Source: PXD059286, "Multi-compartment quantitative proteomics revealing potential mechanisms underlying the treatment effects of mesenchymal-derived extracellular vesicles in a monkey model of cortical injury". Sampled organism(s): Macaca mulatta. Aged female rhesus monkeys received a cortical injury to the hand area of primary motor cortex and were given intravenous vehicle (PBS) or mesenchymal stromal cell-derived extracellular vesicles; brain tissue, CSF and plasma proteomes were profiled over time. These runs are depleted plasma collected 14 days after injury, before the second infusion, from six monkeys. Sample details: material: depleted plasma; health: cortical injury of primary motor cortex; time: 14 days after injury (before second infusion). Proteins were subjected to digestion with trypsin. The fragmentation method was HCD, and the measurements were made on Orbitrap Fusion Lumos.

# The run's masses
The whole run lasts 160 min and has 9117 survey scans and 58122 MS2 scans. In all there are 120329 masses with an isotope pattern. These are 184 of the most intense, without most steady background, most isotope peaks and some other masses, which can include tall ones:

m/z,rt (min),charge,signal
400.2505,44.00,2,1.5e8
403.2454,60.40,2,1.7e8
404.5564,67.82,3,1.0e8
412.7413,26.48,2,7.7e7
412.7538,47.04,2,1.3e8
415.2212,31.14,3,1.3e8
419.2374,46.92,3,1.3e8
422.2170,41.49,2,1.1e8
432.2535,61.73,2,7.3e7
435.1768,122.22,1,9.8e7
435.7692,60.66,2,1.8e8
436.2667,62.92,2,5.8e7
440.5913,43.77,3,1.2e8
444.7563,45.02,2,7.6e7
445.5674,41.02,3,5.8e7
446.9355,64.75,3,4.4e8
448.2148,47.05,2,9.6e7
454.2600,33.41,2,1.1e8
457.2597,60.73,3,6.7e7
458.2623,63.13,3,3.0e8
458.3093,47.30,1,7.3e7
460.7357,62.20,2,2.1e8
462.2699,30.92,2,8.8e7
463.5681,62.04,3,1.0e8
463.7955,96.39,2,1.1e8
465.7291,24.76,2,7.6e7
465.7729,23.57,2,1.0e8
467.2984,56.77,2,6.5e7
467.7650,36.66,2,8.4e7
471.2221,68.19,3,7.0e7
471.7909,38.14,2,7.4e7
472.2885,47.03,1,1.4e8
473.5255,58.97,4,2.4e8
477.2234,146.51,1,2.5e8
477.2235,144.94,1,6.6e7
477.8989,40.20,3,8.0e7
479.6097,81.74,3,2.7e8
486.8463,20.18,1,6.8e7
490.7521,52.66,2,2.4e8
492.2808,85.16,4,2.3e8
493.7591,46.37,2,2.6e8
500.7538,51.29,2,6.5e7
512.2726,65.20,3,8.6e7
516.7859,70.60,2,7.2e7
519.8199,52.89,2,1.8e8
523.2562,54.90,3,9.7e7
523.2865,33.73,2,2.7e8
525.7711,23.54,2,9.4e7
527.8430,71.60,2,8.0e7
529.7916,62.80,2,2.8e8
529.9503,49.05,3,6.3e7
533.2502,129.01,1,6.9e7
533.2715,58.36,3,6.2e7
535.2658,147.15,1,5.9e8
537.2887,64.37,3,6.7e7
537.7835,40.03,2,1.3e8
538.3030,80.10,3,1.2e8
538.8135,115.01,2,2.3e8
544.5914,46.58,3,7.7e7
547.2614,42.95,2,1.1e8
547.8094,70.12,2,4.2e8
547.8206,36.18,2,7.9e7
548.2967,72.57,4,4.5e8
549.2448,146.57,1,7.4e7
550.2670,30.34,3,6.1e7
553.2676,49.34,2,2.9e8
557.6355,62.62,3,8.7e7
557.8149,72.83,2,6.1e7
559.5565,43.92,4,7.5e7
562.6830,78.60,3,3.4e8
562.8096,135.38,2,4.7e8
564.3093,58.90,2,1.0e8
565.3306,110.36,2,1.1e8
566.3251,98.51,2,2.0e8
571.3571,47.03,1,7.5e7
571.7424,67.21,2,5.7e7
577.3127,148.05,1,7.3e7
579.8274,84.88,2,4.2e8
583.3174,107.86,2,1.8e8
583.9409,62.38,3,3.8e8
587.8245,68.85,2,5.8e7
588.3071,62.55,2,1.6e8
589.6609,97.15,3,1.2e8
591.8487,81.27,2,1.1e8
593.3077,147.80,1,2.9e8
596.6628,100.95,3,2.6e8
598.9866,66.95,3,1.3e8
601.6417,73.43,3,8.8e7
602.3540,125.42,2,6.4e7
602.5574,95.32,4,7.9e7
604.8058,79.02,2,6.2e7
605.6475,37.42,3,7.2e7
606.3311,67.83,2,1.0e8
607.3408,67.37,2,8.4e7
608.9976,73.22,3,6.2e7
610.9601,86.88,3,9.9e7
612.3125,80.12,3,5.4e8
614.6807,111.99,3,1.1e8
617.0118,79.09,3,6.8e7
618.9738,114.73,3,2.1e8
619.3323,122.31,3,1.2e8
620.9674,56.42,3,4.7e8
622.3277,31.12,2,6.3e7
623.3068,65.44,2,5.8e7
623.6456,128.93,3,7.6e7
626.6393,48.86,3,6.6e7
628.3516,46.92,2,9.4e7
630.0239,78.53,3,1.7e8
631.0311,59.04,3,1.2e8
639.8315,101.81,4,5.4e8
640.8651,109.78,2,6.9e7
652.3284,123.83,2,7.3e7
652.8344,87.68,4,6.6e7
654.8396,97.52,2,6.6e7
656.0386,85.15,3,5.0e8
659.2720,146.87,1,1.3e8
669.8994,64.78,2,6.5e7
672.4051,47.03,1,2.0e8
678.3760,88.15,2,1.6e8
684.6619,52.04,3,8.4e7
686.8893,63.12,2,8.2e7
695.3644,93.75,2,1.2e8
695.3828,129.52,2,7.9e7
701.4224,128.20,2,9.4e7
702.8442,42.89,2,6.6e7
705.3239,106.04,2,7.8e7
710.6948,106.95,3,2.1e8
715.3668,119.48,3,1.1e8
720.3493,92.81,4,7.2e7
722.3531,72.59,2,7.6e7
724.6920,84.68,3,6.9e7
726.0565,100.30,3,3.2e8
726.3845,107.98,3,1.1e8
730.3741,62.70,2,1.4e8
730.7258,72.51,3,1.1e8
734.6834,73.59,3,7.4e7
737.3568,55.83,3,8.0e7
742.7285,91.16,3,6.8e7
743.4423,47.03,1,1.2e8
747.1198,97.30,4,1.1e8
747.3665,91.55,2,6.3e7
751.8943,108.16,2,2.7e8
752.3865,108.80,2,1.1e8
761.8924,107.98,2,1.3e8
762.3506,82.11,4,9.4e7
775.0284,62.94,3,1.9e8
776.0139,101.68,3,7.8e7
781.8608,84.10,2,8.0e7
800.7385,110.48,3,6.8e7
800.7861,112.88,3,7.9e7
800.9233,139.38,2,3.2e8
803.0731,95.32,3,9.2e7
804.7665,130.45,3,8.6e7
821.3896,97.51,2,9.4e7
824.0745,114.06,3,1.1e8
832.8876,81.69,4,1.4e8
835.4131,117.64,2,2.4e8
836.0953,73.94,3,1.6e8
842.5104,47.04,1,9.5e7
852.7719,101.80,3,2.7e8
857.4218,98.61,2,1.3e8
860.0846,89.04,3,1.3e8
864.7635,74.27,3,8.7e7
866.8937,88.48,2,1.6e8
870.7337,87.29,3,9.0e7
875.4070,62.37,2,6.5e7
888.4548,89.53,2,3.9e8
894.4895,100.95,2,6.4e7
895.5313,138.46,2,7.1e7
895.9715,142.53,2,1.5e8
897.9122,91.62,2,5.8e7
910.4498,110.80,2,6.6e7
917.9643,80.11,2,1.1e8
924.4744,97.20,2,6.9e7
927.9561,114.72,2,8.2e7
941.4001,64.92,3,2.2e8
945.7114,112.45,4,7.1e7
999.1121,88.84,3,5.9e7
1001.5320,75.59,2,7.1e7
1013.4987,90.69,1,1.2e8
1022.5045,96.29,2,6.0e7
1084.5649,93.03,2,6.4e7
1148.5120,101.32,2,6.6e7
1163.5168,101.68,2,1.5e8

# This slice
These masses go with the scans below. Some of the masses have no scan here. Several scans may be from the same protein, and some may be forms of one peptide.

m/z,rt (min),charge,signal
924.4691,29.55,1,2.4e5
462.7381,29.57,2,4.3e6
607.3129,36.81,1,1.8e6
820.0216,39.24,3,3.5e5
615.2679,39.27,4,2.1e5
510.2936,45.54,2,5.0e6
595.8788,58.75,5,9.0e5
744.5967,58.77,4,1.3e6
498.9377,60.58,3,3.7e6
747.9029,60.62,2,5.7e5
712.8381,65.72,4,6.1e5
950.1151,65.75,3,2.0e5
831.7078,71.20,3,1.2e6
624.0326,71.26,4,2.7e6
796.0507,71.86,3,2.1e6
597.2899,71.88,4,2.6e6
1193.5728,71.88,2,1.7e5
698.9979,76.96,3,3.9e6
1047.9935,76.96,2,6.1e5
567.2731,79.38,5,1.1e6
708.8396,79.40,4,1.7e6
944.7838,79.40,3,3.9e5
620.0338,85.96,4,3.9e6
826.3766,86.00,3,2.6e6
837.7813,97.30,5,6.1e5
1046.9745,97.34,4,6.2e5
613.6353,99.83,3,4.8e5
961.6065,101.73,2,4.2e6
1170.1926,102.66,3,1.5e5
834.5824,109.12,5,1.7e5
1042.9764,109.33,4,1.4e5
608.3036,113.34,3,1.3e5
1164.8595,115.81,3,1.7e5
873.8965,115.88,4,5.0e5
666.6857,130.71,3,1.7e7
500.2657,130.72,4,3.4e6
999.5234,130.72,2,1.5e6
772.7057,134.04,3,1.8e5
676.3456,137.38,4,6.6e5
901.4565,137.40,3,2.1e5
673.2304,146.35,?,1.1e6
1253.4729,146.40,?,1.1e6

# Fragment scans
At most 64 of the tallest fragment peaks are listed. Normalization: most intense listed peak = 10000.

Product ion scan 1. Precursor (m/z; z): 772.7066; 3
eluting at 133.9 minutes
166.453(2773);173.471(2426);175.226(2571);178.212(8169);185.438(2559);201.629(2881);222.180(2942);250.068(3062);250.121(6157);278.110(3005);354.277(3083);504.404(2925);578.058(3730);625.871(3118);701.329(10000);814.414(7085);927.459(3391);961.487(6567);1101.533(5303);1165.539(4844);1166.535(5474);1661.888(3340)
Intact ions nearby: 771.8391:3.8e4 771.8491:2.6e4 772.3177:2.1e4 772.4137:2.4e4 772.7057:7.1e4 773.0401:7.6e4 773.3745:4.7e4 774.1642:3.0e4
Putative peptide: NYAEAKDVFLGM[+15.9949]FLYEYAR
Match probability: 0.90
Annotated peaks:
- y5, 701.329
- y6, 814.414
- y7, 961.487
- y9, 1165.539
- y18^2, 1101.533
- b2, 278.110
- a2, 250.121
- y9 M+1, 1166.535

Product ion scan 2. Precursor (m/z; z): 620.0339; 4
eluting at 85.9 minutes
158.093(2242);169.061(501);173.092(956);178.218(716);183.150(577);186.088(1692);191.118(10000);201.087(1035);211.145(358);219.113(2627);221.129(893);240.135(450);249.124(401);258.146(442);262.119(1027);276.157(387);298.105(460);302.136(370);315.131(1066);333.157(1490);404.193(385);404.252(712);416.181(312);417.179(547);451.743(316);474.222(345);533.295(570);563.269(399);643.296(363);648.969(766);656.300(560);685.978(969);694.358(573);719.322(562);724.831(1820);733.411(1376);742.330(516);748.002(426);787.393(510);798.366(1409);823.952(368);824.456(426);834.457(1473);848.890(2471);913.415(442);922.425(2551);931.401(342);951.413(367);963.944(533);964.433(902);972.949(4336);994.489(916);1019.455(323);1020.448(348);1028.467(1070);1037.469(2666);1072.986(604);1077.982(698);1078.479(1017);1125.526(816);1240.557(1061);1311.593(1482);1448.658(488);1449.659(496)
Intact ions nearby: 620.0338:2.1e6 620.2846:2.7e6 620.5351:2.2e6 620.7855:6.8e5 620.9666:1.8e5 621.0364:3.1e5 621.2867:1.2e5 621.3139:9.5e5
Putative peptide: AFNAETFTFHADMC[+57.0215]TLSEKEK
Match probability: 0.99
Annotated peaks:
- y2, 276.157
- y3, 404.252
- y4, 533.295
- y6, 733.411
- y7, 834.457
- y8, 994.489
- y9, 1125.526
- y9^2, 563.269
- y10, 1240.557
- y11, 1311.593
- y11^2, 656.300
- y12, 1448.658
- y12^2, 724.831
- y13^2, 798.366
- y14^2, 848.890
- y15^2, 922.425
- y16^2, 972.949
- y16^3, 648.969
- y17^2, 1037.469
- y18^2, 1072.986
- b2, 219.113
- b3, 333.157
- b4, 404.193
- y2-H2O, 258.146
- y15-H2O^2, 913.415
- y16-H2O^2, 963.944
- y16-NH3^2, 964.433
- y17-H2O^2, 1028.467
- a2, 191.118
- int. NA-CO, 158.093
- int. AE-CO, 173.092
- int. NA, 186.088
- int. AE, 201.087
- int. TF-CO, 221.129
- int. TF, 249.124
- int. FN, 262.119
- int. AET, 302.136
- int. NAE, 315.131
- int. NAET, 416.181
- int. SEKE, 474.222
- y12 M+1, 1449.659

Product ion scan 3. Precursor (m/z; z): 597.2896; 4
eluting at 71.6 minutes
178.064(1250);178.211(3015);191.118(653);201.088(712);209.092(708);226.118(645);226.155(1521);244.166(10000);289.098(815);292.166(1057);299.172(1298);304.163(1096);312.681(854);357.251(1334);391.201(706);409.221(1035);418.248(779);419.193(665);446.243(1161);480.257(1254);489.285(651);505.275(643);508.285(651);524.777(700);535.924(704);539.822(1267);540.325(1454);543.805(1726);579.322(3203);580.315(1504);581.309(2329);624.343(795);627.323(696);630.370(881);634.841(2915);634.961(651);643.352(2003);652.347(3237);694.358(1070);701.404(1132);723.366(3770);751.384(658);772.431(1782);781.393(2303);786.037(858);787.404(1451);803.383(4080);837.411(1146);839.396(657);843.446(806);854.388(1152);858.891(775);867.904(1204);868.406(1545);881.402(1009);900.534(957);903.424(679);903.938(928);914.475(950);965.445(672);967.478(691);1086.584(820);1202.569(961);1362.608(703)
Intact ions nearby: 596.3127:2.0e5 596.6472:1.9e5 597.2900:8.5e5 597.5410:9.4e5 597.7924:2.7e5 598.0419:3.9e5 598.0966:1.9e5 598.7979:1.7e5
Putative peptide: YKAAFAEC[+57.0215]C[+57.0215]QAADKAAC[+57.0215]LLPK
Match probability: 0.99
Annotated peaks:
- y2, 244.166
- y3, 357.251
- y5, 630.370
- y6, 701.404
- y8, 900.534
- y9^2, 508.285
- y10^2, 543.805
- y11^2, 579.322
- y12^2, 643.352
- y13^2, 723.366
- y14^2, 803.383
- y14^3, 535.924
- y15^2, 867.904
- y16^2, 903.424
- b2, 292.166
- b5, 581.309
- b6, 652.347
- b7, 781.393
- b7^2, 391.201
- y2-H2O, 226.155
- y12-NH3^2, 634.841
- y15-H2O^2, 858.891
- int. AE, 201.088
- int. C[+57.0215]Q, 289.098
- int. KAAF, 418.248
- int. AFAE, 419.193
- y15^2 M+1, 868.406

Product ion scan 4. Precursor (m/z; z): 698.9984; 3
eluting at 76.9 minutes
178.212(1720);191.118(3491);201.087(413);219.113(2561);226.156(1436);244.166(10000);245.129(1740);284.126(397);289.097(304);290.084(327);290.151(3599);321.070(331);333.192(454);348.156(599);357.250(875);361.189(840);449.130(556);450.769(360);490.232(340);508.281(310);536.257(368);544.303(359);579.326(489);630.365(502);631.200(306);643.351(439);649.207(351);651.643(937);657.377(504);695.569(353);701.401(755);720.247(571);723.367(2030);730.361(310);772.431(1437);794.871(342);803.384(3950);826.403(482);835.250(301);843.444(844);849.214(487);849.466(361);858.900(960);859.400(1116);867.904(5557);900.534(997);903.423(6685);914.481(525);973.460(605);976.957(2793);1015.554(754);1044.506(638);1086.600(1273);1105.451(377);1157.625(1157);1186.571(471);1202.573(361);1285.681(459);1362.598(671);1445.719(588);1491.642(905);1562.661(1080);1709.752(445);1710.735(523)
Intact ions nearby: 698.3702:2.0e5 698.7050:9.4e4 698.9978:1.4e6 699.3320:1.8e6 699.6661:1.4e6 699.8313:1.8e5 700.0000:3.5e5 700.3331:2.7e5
Relative to scan 3, this peptide measures about 291.16 Da lighter. Shared peaks include scan 3's y8, y9^2, y11^2, y12^2, y13^2, y14^2, y15^2 and y16^2. Shifted by that mass: scan 3's b5 to 290.151 (b3 here), b6 to 361.189 (b4 here), b7 to 490.232 (b5 here).
Putative peptide: AAFAEC[+57.0215]C[+57.0215]QAADKAAC[+57.0215]LLPK
Match probability: 0.99
Annotated peaks:
- y2, 244.166
- y3, 357.250
- y5, 630.365
- y6, 701.401
- y7, 772.431
- y8, 900.534
- y8^2, 450.769
- y9, 1015.554
- y9^2, 508.281
- y10, 1086.600
- y11, 1157.625
- y11^2, 579.326
- y12, 1285.681
- y12^2, 643.351
- y13, 1445.719
- y13^2, 723.367
- y14^2, 803.384
- y15^2, 867.904
- y16^2, 903.423
- y17^2, 976.957
- y17^3, 651.643
- b3, 290.151
- b4, 361.189
- b5, 490.232
- y2-H2O, 226.156
- y14-NH3^2, 794.871
- y15-H2O^2, 858.900
- y15-NH3^2, 859.400
- a4, 333.192
- int. AF-CO, 191.118
- int. AE, 201.087
- int. AF, 219.113
- int. C[+57.0215]Q, 289.097
- int. C[+57.0215]C[+57.0215], 321.070
- int. FAE, 348.156
- int. C[+57.0215]C[+57.0215]Q, 449.130

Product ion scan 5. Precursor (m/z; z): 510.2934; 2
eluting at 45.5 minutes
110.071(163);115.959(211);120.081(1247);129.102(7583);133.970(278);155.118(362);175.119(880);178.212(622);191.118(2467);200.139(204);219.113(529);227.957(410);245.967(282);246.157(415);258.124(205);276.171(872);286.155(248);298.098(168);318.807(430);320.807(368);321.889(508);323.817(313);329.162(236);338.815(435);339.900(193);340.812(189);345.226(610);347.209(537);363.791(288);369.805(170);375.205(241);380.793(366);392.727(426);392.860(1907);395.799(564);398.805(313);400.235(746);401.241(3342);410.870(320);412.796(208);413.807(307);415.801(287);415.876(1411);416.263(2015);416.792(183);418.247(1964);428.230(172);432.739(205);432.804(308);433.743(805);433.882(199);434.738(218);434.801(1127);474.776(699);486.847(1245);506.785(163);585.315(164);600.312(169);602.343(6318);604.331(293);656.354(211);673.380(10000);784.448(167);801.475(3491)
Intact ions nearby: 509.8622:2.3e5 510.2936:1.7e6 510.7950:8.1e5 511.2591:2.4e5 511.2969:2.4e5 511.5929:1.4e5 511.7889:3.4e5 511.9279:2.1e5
Putative peptide: AFKAWAVAR
Match probability: 0.99
Annotated peaks:
- y1, 175.119
- y2, 246.157
- y3, 345.226
- y4, 416.263
- y5, 602.343
- y6, 673.380
- y7, 801.475
- y7^2, 401.241
- y8^2, 474.776
- b2, 219.113
- b3, 347.209
- b4, 418.247
- b5, 604.331
- y5-NH3, 585.315
- y6-NH3, 656.354
- y7-NH3, 784.448
- y7-NH3^2, 392.727
- b4-H2O, 400.235
- a2, 191.118
- int. KA, 200.139
- int. AW, 258.124
- int. FK, 276.171
- int. AWA, 329.162
- int. AWAV, 428.230
- imm(F), 120.081

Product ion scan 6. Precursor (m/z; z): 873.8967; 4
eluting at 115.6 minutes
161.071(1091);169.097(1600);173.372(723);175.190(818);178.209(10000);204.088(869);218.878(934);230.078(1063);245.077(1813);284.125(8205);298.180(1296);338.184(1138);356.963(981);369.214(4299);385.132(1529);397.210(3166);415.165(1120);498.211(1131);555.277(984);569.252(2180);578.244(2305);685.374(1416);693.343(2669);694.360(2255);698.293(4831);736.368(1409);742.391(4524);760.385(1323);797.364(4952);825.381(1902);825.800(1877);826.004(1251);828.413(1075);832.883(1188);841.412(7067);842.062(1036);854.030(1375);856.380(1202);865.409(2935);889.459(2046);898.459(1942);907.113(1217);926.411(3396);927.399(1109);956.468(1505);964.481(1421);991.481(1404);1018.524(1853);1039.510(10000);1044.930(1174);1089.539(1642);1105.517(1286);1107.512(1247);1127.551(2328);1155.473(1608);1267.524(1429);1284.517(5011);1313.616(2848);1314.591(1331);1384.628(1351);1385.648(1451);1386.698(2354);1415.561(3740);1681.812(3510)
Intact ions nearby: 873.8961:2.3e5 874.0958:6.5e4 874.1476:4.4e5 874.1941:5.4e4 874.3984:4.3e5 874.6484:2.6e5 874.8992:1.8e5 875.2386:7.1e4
Putative peptide: SHC[+57.0215]LAEVENDEMPADLPSLAADYVESKDVC[+57.0215]K
Match probability: 0.99
Annotated peaks:
- y6, 736.368
- y7, 865.409
- y8, 964.481
- y9, 1127.551
- y11, 1313.616
- y12, 1384.628
- y15, 1681.812
- y15^2, 841.412
- y19^2, 1039.510
- y19^3, 693.343
- b3, 385.132
- b4, 498.211
- b5, 569.252
- b6, 698.293
- b7, 797.364
- b8, 926.411
- b10, 1155.473
- b10^2, 578.244
- b11, 1284.517
- b12, 1415.561
- b24^2, 1314.591
- y9-H2O^2, 555.277
- int. PA, 169.097
- int. ND, 230.078
- int. DE, 245.077
- int. PAD, 284.125
- int. LPS, 298.180
- int. PSLA, 369.214
- int. PADL, 397.210
- int. MPAD, 415.165

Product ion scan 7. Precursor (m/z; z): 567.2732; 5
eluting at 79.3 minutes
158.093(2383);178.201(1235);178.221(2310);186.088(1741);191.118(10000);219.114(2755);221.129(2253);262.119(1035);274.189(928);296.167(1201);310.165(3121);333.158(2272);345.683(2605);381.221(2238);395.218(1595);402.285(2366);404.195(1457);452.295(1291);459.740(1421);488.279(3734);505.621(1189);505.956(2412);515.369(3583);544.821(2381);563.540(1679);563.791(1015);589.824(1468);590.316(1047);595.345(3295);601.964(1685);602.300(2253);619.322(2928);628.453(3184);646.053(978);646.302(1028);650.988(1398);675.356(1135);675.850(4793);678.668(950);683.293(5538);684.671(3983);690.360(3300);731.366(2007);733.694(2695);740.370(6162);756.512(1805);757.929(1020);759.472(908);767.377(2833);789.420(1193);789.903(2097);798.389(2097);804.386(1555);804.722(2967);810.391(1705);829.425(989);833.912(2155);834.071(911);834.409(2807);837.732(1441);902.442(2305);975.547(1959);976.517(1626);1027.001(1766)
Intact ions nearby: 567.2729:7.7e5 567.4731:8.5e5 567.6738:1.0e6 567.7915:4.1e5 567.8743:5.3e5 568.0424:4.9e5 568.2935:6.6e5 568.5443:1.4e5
Relative to scan 2, the neutral mass is about 355.22 Da heavier. Recurring here: that scan's b2, b3 and b4. Shifted by that mass, divided by the ion's charge: that scan's y3 to 759.472 (y6 here), y11^2 to 833.912 (y14^2 here), y12^2 to 902.442 (y15^2 here), y16^3 to 767.377 (y19^3 here).
Putative peptide: AFNAETFTFHADMC[+57.0215]TLSEKEKQVK
Match probability: 0.99
Annotated peaks:
- y6, 759.472
- y8, 975.547
- y8^2, 488.279
- y9^2, 544.821
- y10^2, 595.345
- y11^2, 675.356
- y13^2, 798.389
- y14^2, 833.912
- y15^2, 902.442
- y15^3, 601.964
- y16^3, 650.988
- y17^3, 684.671
- y18^3, 733.694
- y19^3, 767.377
- y20^3, 810.391
- y21^3, 834.071
- b2, 219.114
- b3, 333.158
- b4, 404.195
- a2, 191.118
- y15^3 M+1, 602.300
- y14^2 M+1, 834.409

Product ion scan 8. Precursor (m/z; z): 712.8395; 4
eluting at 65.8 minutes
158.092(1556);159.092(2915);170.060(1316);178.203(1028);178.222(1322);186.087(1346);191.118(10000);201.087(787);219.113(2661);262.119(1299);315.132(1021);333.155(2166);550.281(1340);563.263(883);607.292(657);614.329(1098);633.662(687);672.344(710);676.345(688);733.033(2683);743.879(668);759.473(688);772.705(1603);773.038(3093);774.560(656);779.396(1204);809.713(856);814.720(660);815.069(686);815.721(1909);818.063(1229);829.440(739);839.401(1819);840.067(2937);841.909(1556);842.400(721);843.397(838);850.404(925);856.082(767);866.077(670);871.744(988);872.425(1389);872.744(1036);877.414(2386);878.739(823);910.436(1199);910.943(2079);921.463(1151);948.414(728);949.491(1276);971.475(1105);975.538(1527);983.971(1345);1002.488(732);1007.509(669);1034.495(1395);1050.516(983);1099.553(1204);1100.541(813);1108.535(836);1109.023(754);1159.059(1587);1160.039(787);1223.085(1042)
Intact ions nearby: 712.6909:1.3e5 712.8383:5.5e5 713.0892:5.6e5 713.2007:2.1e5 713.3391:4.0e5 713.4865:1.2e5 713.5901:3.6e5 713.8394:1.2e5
Against scan 7, this peptide measures about 16.00 Da heavier. The peaks in common include that scan's b2, b3 and y6. Moved by the same mass, divided by the ion's charge: scan 7's y14^2 to 841.909, y15^2 to 910.436, y15^3 to 607.292, y19^3 to 772.705, y20^3 to 815.721.
Putative peptide: AFNAETFTFHADM[+15.9949]C[+57.0215]TLSEKEKQVK
Match probability: 0.90
Annotated peaks:
- y6, 759.473
- y14^2, 841.909
- y15^2, 910.436
- y15^3, 607.292
- y16^2, 983.971
- y17^2, 1034.495
- y19^3, 772.705
- y20^2, 1223.085
- y20^3, 815.721
- y21^3, 839.401
- y22^3, 877.414
- b2, 219.113
- b3, 333.155
- a2, 191.118
- int. NAE, 315.132
- y19^3 M+1, 773.038
- y15^2 M+1, 910.943

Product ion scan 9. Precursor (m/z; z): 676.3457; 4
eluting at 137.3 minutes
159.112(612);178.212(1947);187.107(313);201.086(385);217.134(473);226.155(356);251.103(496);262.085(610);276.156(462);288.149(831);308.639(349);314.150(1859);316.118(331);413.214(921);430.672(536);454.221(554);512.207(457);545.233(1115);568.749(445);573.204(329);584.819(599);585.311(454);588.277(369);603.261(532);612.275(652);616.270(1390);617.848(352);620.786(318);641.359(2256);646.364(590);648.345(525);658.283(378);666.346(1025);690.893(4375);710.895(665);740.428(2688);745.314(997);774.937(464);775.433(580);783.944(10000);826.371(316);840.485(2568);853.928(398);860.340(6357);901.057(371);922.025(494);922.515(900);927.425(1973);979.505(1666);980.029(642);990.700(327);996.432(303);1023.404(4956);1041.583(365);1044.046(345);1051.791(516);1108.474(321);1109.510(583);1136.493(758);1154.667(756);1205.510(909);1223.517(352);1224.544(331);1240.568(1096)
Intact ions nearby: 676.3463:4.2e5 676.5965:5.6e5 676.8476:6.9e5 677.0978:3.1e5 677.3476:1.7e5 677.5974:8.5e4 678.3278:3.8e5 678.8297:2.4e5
Putative peptide: RMPC[+57.0215]AEDYLSVVLNRLC[+57.0215]VLHEK
Match probability: 0.99
Annotated peaks:
- y2, 276.156
- y3, 413.214
- y9^2, 584.819
- y10^2, 641.359
- y11^2, 690.893
- y12^2, 740.428
- y13^2, 783.944
- y14^2, 840.485
- y15^2, 922.025
- y17^2, 1044.046
- b2, 288.149
- b4, 545.233
- b5, 616.270
- b5^2, 308.639
- b6, 745.314
- b7, 860.340
- b7^2, 430.672
- b8, 1023.404
- b8^2, 512.207
- b9, 1136.493
- b9^2, 568.749
- b10, 1223.517
- y13-H2O^2, 774.937
- y13-NH3^2, 775.433
- b10-H2O, 1205.510
- b10-H2O^2, 603.261
- a5, 588.277
- int. SV-CO, 159.112
- int. SV, 187.107
- int. AE, 201.086

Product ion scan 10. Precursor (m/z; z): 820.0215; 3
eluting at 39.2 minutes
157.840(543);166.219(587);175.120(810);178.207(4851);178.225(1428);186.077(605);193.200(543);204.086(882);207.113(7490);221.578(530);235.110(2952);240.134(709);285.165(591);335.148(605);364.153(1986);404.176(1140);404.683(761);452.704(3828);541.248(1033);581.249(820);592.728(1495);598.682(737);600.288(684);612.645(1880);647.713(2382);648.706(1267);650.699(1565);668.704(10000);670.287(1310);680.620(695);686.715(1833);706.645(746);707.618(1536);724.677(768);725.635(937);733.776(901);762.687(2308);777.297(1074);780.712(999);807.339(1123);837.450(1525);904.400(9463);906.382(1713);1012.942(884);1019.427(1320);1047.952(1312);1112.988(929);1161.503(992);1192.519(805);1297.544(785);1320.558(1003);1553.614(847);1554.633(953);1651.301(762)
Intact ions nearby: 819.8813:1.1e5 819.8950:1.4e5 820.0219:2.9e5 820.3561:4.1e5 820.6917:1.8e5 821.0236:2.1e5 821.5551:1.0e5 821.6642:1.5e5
Putative peptide: AYEATLEKC[+57.0215]C[+57.0215]AAADPHEC[+57.0215]YAK
Match probability: 0.90
Annotated peaks:
- y4, 541.248
- y5, 670.287
- y6, 807.339
- y6^2, 404.176
- y7, 904.400
- y7^2, 452.704
- y8, 1019.427
- y10, 1161.503
- y10^2, 581.249
- y18^2, 1047.952
- b2, 235.110
- b3, 364.153
- b11, 1297.544
- b14, 1554.633
- a2, 207.113

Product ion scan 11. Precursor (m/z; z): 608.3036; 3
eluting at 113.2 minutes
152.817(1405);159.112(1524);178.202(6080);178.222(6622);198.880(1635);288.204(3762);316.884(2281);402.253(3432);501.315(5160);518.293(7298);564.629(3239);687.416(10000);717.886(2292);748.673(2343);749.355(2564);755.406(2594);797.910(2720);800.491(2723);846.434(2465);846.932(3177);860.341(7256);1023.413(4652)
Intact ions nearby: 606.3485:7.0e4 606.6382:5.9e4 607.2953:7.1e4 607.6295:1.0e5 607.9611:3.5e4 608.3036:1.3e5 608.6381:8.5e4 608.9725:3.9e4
Putative peptide: RMPC[+57.0215]AEDYLSVVLNR
Match probability: 0.90
Annotated peaks:
- y3, 402.253
- y4, 501.315
- y6, 687.416
- y7, 800.491
- b7, 860.341
- b8, 1023.413

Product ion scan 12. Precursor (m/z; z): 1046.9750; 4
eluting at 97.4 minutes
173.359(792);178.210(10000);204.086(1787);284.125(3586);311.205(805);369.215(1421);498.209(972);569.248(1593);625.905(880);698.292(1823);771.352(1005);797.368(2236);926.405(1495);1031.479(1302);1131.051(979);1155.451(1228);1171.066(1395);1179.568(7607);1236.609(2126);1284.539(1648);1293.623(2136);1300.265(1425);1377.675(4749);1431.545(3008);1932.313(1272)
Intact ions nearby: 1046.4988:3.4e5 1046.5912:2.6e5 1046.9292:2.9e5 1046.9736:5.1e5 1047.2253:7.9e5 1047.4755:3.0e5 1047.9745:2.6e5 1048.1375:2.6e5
Relative to scan 6, this peptide measures about 692.31 Da heavier. The peaks in common include scan 6's b4, b5, b6, b7, b8, b10 and b11.
Putative peptide: SHC[+57.0215]LAEVENDEM[+15.9949]PADLPSLAADYVESKDVC[+57.0215]KNYAEAK
Match probability: 0.90
Annotated peaks:
- y13^2, 771.352
- y20^2, 1131.051
- y21^2, 1179.568
- y23^2, 1293.623
- y25^2, 1377.675
- b4, 498.209
- b5, 569.248
- b6, 698.292
- b7, 797.368
- b8, 926.405
- b10, 1155.451
- b11, 1284.539
- b12, 1431.545
- y21-NH3^2, 1171.066
- int. PAD, 284.125
- int. PSLA, 369.215

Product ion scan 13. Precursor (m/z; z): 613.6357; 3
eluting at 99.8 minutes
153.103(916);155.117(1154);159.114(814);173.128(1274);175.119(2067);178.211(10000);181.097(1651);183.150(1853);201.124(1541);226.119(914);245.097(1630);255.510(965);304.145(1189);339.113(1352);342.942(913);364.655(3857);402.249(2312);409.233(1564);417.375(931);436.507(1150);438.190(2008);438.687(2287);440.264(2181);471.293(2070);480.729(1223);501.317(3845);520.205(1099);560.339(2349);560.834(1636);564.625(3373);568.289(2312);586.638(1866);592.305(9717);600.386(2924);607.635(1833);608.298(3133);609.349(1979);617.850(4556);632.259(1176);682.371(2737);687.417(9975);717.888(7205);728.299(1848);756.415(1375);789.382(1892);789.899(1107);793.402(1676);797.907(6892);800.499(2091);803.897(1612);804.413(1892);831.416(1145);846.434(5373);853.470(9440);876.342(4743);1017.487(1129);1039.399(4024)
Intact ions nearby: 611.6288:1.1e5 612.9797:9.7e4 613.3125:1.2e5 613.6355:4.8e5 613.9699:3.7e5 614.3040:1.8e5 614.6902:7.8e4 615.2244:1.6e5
Compared with scan 11, the neutral mass is about 16.00 Da heavier. Recurring here: scan 11's y3, y4, y6 and y7. Shifted by that mass: that scan's b7 to 876.342, b8 to 1039.399.
Putative peptide: RM[+15.9949]PC[+57.0215]AEDYLSVVLNR
Match probability: 0.99
Annotated peaks:
- y1, 175.119
- y3, 402.249
- y4, 501.317
- y5, 600.386
- y6, 687.417
- y7, 800.499
- b2, 304.145
- b5, 632.259
- b7, 876.342
- b8, 1039.399
- b8^2, 520.205
- prec-CH4SO^3, 592.305
- prec-H2O^3, 607.635

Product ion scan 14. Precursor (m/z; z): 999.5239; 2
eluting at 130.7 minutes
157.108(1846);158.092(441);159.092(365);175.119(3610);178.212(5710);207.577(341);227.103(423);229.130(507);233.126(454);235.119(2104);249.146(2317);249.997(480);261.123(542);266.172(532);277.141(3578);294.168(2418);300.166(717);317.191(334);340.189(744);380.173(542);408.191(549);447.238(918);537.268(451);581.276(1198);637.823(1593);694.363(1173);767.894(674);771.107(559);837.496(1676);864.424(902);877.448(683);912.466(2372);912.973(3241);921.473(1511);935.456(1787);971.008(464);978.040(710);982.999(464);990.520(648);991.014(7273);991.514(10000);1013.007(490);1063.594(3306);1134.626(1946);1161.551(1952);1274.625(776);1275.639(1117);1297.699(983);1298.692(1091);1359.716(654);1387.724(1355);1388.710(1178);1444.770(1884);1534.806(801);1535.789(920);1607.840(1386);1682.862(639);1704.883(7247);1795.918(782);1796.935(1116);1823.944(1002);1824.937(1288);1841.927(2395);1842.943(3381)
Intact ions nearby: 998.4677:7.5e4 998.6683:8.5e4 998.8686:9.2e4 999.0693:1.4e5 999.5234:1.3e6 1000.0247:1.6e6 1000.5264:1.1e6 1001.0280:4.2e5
Putative peptide: RHPYFYAPELLFFAAR
Match probability: 0.99
Annotated peaks:
- y1, 175.119
- y3, 317.191
- y7, 837.496
- y9, 1063.594
- y10, 1134.626
- y11, 1297.699
- y12, 1444.770
- y13, 1607.840
- y14, 1704.883
- y15, 1841.927
- y15^2, 921.473
- b2, 294.168
- b6, 864.424
- b7, 935.456
- b9, 1161.551
- b9^2, 581.276
- b10, 1274.625
- b10^2, 637.823
- b11, 1387.724
- b11^2, 694.363
- b12, 1534.806
- b12^2, 767.894
- b15, 1823.944
- b15^2, 912.466
- y1-H2O, 157.108
- y1-NH3, 158.092
- y2-NH3, 229.130
- y3-NH3, 300.166
- y4-NH3, 447.238
- y15-NH3, 1824.937
- y15-NH3^2, 912.973
- b2-NH3, 277.141
- b4-NH3, 537.268
- a2, 266.172
- a11, 1359.716
- prec-H2O^2, 990.520
- prec-NH3^2, 991.014
- int. PE, 227.103
- int. HP, 235.119
- int. PY, 261.123
- int. PEL, 340.189
- int. PYF, 408.191
- prec-NH3^2 M+1, 991.514
- b10 M+1, 1275.639
- y11 M+1, 1298.692
- y15 M+1, 1842.943

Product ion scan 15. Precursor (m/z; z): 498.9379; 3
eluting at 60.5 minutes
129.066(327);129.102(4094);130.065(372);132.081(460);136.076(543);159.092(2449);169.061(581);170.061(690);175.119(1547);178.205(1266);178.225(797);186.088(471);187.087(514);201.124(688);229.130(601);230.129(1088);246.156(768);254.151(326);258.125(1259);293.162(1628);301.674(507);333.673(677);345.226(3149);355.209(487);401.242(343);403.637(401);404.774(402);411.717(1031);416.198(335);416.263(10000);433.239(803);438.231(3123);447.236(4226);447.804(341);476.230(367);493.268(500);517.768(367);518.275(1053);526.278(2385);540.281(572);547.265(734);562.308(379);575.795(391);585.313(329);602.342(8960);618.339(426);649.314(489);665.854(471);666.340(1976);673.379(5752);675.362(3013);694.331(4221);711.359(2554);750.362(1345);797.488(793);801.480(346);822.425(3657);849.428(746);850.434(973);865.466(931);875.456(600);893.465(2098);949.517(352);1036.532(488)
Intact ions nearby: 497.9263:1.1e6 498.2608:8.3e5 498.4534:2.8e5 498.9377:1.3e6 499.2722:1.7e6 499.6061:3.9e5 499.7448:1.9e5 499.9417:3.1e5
Relative to scan 5, the neutral mass is about 475.22 Da heavier. Shared peaks include scan 5's y1, y2, y3, y4, y5, y6, y7 and y7^2. Shifted by that mass: scan 5's b2 to 694.331 (b6 here), b3 to 822.425 (b7 here), b4 to 893.465 (b8 here).
Putative peptide: FGDRAFKAWAVAR
Match probability: 0.99
Annotated peaks:
- y1, 175.119
- y2, 246.156
- y3, 345.226
- y4, 416.263
- y5, 602.342
- y5^2, 301.674
- y6, 673.379
- y7, 801.480
- y7^2, 401.242
- b4, 476.230
- b5, 547.265
- b6, 694.331
- b7, 822.425
- b7^2, 411.717
- b8, 893.465
- b8^2, 447.236
- b9^2, 540.281
- b10^2, 575.795
- y2-NH3, 229.130
- y5-NH3, 585.313
- y5-NH3^2, 293.162
- y12-NH3^2, 665.854
- b2-H2O, 187.087
- b8-H2O, 875.456
- b8-H2O^2, 438.231
- a6, 666.340
- a8, 865.466
- int. AW-CO, 230.129
- int. AW, 258.125
- imm(W), 159.092
Probably mixed in: GQGTLSVVTMYHAK (3+), giving b2 186.088, y3 355.209, y4 518.275, y5 649.314, y6 750.362, y7 849.428

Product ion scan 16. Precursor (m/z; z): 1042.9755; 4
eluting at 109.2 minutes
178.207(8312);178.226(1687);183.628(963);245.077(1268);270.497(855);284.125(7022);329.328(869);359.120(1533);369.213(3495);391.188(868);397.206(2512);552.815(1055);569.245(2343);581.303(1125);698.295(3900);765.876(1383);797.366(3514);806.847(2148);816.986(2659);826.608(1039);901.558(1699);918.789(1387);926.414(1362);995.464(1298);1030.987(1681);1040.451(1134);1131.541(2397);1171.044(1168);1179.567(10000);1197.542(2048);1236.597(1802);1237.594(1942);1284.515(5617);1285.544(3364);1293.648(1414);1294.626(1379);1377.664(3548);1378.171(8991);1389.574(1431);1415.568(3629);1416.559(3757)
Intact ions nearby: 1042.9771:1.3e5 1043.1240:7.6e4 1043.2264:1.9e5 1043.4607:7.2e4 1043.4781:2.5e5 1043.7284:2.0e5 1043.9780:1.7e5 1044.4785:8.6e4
Compared with scan 12, the neutral mass is about 16.00 Da lighter. Shared peaks include that scan's b5, b6, b7, b8, b11, y21^2, y23^2 and y25^2. Shifted by that mass: that scan's b12 to 1415.568.
Putative peptide: SHC[+57.0215]LAEVENDEMPADLPSLAADYVESKDVC[+57.0215]KNYAEAK
Match probability: 0.90
Annotated peaks:
- y5, 581.303
- y10, 1197.542
- y17^2, 995.464
- y18^2, 1030.987
- y21^2, 1179.567
- y23^2, 1293.648
- y25^2, 1377.664
- y25^3, 918.789
- b5, 569.245
- b6, 698.295
- b7, 797.366
- b8, 926.414
- b9, 1040.451
- b11, 1284.515
- b12, 1415.568
- y21-NH3^2, 1171.044
- int. DE, 245.077
- int. PAD, 284.125
- int. END, 359.120
- int. PSLA, 369.213
- y25^2 M+1, 1378.171
- b12 M+1, 1416.559

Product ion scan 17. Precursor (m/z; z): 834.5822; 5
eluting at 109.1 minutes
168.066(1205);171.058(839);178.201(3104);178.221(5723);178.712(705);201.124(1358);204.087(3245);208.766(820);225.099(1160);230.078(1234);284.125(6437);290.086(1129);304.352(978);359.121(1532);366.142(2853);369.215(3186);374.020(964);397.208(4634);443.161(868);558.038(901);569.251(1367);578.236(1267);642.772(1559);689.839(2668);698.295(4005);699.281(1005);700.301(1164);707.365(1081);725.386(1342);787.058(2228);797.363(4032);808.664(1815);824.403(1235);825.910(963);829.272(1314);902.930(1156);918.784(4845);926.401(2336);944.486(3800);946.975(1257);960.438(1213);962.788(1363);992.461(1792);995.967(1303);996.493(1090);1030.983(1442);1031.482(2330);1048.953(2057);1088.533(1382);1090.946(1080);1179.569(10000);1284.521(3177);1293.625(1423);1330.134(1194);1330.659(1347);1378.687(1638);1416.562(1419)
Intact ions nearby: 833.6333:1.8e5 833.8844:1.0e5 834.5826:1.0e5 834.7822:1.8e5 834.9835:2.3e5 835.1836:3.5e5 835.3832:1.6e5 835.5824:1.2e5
Same neutral mass as scan 16, at another charge and at about the same time. Shared peaks include scan 16's b6, b7, b8, b11, y18^2, y21^2, y23^2 and y25^3.
Putative peptide: SHC[+57.0215]LAEVENDEMPADLPSLAADYVESKDVC[+57.0215]KNYAEAK
Match probability: 0.90
Annotated peaks:
- y18^2, 1030.983
- y21^2, 1179.569
- y22^3, 824.403
- y23^2, 1293.625
- y25^3, 918.784
- b2, 225.099
- b5, 569.251
- b6, 698.295
- b7, 797.363
- b8, 926.401
- b10^2, 578.236
- b11, 1284.521
- y2-NH3, 201.124
- b12-H2O^2, 699.281
- int. PAD, 284.125
- int. END, 359.121
- int. PSLA, 369.215
- int. PADL, 397.208
- y18^2 M+1, 1031.482

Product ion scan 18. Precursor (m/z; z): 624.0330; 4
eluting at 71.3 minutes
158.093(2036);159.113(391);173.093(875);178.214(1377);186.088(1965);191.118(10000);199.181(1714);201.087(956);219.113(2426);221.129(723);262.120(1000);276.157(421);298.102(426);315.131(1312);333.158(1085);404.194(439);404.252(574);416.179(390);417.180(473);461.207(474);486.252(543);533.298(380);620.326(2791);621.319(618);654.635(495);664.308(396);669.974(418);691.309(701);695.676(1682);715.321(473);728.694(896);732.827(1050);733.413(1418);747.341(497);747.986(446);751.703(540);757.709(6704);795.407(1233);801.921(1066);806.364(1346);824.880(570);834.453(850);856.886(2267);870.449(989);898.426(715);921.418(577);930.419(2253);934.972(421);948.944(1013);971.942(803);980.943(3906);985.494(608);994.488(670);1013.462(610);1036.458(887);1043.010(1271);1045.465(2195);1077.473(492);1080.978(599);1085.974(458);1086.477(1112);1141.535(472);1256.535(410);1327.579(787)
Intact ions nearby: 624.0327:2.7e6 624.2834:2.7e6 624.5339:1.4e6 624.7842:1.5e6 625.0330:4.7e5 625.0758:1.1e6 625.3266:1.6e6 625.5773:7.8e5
Relative to scan 2, the neutral mass is about 16.00 Da heavier. Shared peaks include scan 2's b3, b4, y2, y3, y4, y6, y7 and y8. Shifted by that mass, divided by the ion's charge: scan 2's y9 to 1141.535, y10 to 1256.535, y11 to 1327.579, y11^2 to 664.308, y12^2 to 732.827.
Putative peptide: AFNAETFTFHADM[+15.9949]C[+57.0215]TLSEKEK
Match probability: 0.99
Annotated peaks:
- y2, 276.157
- y3, 404.252
- y4, 533.298
- y5, 620.326
- y6, 733.413
- y7, 834.453
- y8, 994.488
- y9, 1141.535
- y10, 1256.535
- y11, 1327.579
- y11^2, 664.308
- y12^2, 732.827
- y13^2, 806.364
- y14^2, 856.886
- y15^2, 930.419
- y16^2, 980.943
- y17^2, 1045.465
- y18^2, 1080.978
- b2, 219.113
- b3, 333.158
- b4, 404.194
- y15-CH4SO^2, 898.426
- y15-H2O^2, 921.418
- y16-CH4SO^2, 948.944
- y16-H2O^2, 971.942
- y17-CH4SO^2, 1013.462
- y17-H2O^2, 1036.458
- a2, 191.118
- int. NA-CO, 158.093
- int. AE-CO, 173.093
- int. NA, 186.088
- int. AE, 201.087
- int. FN, 262.120
- int. NAE, 315.131
- int. NAET, 416.179

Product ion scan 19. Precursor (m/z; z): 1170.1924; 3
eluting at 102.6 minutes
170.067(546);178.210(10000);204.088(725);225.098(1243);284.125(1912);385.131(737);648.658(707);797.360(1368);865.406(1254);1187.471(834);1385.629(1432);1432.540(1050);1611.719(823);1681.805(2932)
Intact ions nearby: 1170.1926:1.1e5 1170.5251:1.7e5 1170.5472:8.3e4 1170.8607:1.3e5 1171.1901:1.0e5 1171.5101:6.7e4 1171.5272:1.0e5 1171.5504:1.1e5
Compared with scan 6, this peptide measures about 16.00 Da heavier. The peaks in common include that scan's b3, b7, y7 and y15.
Putative peptide: SHC[+57.0215]LAEVENDEM[+15.9949]PADLPSLAADYVESKDVC[+57.0215]K
Match probability: 0.60
Annotated peaks:
- y7, 865.406
- y15, 1681.805
- b2, 225.098
- b3, 385.131
- b7, 797.360
- int. PAD, 284.125

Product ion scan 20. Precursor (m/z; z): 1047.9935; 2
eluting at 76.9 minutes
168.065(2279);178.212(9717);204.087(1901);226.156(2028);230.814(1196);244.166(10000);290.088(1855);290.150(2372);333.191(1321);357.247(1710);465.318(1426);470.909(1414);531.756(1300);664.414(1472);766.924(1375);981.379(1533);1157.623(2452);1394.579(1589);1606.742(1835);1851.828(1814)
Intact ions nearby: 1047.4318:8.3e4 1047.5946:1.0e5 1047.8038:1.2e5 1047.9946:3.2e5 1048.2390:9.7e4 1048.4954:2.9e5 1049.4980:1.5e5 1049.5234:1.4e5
Same neutral mass as scan 4, in a different charge state and at about the same time. Shared peaks include that scan's b3, y2, y3 and y11.
Putative peptide: AAFAEC[+57.0215]C[+57.0215]QAADKAAC[+57.0215]LLPK
Match probability: 0.90
Annotated peaks:
- y2, 244.166
- y3, 357.247
- y11, 1157.623
- b3, 290.150
- b13, 1394.579
- b17, 1851.828
- y2-H2O, 226.156

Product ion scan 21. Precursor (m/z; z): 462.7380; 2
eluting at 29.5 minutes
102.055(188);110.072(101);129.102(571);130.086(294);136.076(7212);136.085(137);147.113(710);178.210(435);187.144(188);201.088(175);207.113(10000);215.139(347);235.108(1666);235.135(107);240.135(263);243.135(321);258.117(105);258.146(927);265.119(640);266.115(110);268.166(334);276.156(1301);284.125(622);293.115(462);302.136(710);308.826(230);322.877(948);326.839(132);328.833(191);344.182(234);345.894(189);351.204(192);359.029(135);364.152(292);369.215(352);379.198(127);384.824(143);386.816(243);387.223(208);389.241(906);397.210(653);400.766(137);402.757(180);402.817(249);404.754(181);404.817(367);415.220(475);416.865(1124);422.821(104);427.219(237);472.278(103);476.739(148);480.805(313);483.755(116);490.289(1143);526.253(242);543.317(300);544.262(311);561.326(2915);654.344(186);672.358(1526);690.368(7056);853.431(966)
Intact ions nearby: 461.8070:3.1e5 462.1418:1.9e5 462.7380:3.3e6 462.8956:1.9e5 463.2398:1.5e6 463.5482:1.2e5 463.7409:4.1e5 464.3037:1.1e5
Putative peptide: AYEATLEK
Match probability: 0.99
Annotated peaks:
- y1, 147.113
- y2, 276.156
- y3, 389.241
- y4, 490.289
- y5, 561.326
- y6, 690.368
- y7, 853.431
- y7^2, 427.219
- b2, 235.108
- b3, 364.152
- y1-H2O, 129.102
- y1-NH3, 130.086
- y2-H2O, 258.146
- y4-H2O, 472.278
- y5-H2O, 543.317
- y6-H2O, 672.358
- a2, 207.113
- int. TL-CO, 187.144
- int. EA, 201.088
- int. TL, 215.139
- int. LE, 243.135
- int. YE-CO, 265.119
- int. EAT-H2O, 284.125
- int. YE, 293.115
- int. EAT, 302.136
- int. TLE, 344.182
- int. EATL, 415.220
- imm(E), 102.055
- imm(Y), 136.076

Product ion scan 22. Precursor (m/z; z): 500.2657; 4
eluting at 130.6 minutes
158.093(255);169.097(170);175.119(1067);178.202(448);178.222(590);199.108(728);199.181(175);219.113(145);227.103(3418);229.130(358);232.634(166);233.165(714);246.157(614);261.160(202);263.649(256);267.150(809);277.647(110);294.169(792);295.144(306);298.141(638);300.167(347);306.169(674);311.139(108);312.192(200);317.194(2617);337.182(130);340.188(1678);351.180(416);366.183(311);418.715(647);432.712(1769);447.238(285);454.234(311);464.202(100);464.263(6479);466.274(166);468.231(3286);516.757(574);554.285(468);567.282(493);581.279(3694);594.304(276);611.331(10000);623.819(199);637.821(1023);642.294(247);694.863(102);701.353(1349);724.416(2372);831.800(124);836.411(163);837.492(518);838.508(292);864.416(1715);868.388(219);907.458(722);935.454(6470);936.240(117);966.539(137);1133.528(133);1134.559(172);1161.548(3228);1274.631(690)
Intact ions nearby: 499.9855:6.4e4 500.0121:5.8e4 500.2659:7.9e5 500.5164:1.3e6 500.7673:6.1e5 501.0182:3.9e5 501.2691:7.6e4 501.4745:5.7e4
Same neutral mass as scan 14, at another charge and at about the same time. The peaks in common include that scan's b7, b9, b9^2, b10, b10^2, y1, y3 and y7.
Putative peptide: RHPYFYAPELLFFAAR
Match probability: 0.99
Annotated peaks:
- y1, 175.119
- y2, 246.157
- y3, 317.194
- y4, 464.263
- y4^2, 232.634
- y5, 611.331
- y5^2, 306.169
- y6, 724.416
- y7, 837.492
- y8, 966.539
- b2, 294.169
- b4, 554.285
- b4^2, 277.647
- b5, 701.353
- b5^2, 351.180
- b6, 864.416
- b6^2, 432.712
- b7, 935.454
- b7^2, 468.231
- b8^2, 516.757
- b9, 1161.548
- b9^2, 581.279
- b10, 1274.631
- b10^2, 637.821
- y1-NH3, 158.093
- y2-NH3, 229.130
- y3-NH3, 300.167
- y4-NH3, 447.238
- y5-NH3, 594.304
- a7, 907.458
- int. AP, 169.097
- int. PE-CO, 199.108
- int. FA, 219.113
- int. PE, 227.103
- int. LF-CO, 233.165
- int. LF, 261.160
- int. FF-CO, 267.150
- int. FF, 295.144
- int. APE, 298.141
- int. YF, 311.139
- int. PEL, 340.188
- int. FFA, 366.183
- int. PYFYA, 642.294

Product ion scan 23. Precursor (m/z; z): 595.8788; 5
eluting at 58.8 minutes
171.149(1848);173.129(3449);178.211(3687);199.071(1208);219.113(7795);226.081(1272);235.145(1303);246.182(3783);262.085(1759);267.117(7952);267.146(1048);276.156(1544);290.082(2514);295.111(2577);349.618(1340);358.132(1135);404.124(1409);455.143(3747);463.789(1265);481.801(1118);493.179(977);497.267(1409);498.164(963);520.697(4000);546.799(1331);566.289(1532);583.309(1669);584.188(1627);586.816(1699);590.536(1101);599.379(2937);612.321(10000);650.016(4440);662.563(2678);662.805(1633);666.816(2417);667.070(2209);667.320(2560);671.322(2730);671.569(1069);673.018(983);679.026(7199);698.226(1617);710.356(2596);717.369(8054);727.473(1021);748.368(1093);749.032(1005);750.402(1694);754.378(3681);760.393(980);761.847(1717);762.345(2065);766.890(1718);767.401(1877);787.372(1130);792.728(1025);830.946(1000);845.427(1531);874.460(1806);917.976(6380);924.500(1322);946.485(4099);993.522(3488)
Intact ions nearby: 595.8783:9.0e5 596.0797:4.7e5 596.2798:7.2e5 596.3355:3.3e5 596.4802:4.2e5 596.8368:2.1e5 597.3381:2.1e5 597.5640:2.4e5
Putative peptide: YMC[+57.0215]ENQDSISSKLKEC[+57.0215]C[+57.0215]DKPLLEK
Match probability: 0.99
Annotated peaks:
- y2, 276.156
- y5, 599.379
- y6, 727.473
- y11^2, 710.356
- y12^2, 766.890
- y13^2, 830.946
- y14^2, 874.460
- y14^3, 583.309
- y15^2, 917.976
- y15^3, 612.321
- y16^3, 650.016
- y17^3, 679.026
- y18^3, 717.369
- b2, 295.111
- b3, 455.143
- b4, 584.188
- b5, 698.226
- a2, 267.117
- int. C[+57.0215]E-CO, 262.085
- int. C[+57.0215]E, 290.082
- int. C[+57.0215]EN, 404.124

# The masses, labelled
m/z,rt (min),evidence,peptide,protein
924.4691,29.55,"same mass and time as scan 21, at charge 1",AYEATLEK,ALB
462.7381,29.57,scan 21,AYEATLEK,ALB
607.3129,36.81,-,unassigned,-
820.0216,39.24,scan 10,AYEATLEKC[+57.0215]C[+57.0215]AAADPHEC[+57.0215]YAK,ALB
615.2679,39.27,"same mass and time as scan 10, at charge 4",AYEATLEKC[+57.0215]C[+57.0215]AAADPHEC[+57.0215]YAK,ALB
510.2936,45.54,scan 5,AFKAWAVAR,ALB
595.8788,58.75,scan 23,YMC[+57.0215]ENQDSISSKLKEC[+57.0215]C[+57.0215]DKPLLEK,ALB
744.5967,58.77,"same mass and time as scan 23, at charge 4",YMC[+57.0215]ENQDSISSKLKEC[+57.0215]C[+57.0215]DKPLLEK,ALB
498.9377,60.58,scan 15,FGDRAFKAWAVAR,ALB
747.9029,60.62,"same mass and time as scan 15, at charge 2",FGDRAFKAWAVAR,ALB
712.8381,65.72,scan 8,AFNAETFTFHADM[+15.9949]C[+57.0215]TLSEKEKQVK,ALB
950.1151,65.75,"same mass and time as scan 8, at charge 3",AFNAETFTFHADM[+15.9949]C[+57.0215]TLSEKEKQVK,ALB
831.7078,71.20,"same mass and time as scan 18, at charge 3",AFNAETFTFHADM[+15.9949]C[+57.0215]TLSEKEK,ALB
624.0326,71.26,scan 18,AFNAETFTFHADM[+15.9949]C[+57.0215]TLSEKEK,ALB
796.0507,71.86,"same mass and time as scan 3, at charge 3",YKAAFAEC[+57.0215]C[+57.0215]QAADKAAC[+57.0215]LLPK,ALB
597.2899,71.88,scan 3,YKAAFAEC[+57.0215]C[+57.0215]QAADKAAC[+57.0215]LLPK,ALB
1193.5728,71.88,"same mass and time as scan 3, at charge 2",YKAAFAEC[+57.0215]C[+57.0215]QAADKAAC[+57.0215]LLPK,ALB
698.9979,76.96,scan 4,AAFAEC[+57.0215]C[+57.0215]QAADKAAC[+57.0215]LLPK,ALB
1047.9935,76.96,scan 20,AAFAEC[+57.0215]C[+57.0215]QAADKAAC[+57.0215]LLPK,ALB
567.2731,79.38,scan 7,AFNAETFTFHADMC[+57.0215]TLSEKEKQVK,ALB
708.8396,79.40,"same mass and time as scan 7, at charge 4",AFNAETFTFHADMC[+57.0215]TLSEKEKQVK,ALB
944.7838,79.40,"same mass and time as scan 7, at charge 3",AFNAETFTFHADMC[+57.0215]TLSEKEKQVK,ALB
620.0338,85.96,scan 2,AFNAETFTFHADMC[+57.0215]TLSEKEK,ALB
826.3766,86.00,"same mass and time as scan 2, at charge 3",AFNAETFTFHADMC[+57.0215]TLSEKEK,ALB
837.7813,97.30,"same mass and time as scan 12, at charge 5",SHC[+57.0215]LAEVENDEM[+15.9949]PADLPSLAADYVESKDVC[+57.0215]KNYAEAK,ALB
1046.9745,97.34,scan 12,SHC[+57.0215]LAEVENDEM[+15.9949]PADLPSLAADYVESKDVC[+57.0215]KNYAEAK,ALB
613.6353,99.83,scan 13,RM[+15.9949]PC[+57.0215]AEDYLSVVLNR,ALB
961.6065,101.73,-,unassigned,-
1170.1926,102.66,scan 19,SHC[+57.0215]LAEVENDEM[+15.9949]PADLPSLAADYVESKDVC[+57.0215]K (uncertain),"ALB, if the peptide is right"
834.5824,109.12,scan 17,SHC[+57.0215]LAEVENDEMPADLPSLAADYVESKDVC[+57.0215]KNYAEAK,ALB
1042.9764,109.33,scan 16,SHC[+57.0215]LAEVENDEMPADLPSLAADYVESKDVC[+57.0215]KNYAEAK,ALB
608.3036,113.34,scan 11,RMPC[+57.0215]AEDYLSVVLNR,ALB
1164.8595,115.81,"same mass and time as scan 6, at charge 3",SHC[+57.0215]LAEVENDEMPADLPSLAADYVESKDVC[+57.0215]K,ALB
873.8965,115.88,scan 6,SHC[+57.0215]LAEVENDEMPADLPSLAADYVESKDVC[+57.0215]K,ALB
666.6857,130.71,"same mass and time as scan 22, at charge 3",RHPYFYAPELLFFAAR,ALB
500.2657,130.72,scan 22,RHPYFYAPELLFFAAR,ALB
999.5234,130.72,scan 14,RHPYFYAPELLFFAAR,ALB
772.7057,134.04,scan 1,NYAEAKDVFLGM[+15.9949]FLYEYAR,ALB
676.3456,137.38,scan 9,RMPC[+57.0215]AEDYLSVVLNRLC[+57.0215]VLHEK,ALB
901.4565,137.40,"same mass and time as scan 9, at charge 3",RMPC[+57.0215]AEDYLSVVLNRLC[+57.0215]VLHEK,ALB
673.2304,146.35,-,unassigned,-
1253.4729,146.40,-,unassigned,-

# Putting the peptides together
- Scans 1, 2, 3, 4, 5, 6, 7, 8, 9, 10, 11, 12, 13, 14, 15, 16, 17, 18, 20, 21, 22 and 23: 15 peptides of Albumin (ALB, Q28522). These scans cover residues 161-197, 222-234, 279-352, 368-388, 461-482 and 517-540 of its 600 residues. Scan 19 may belong here too.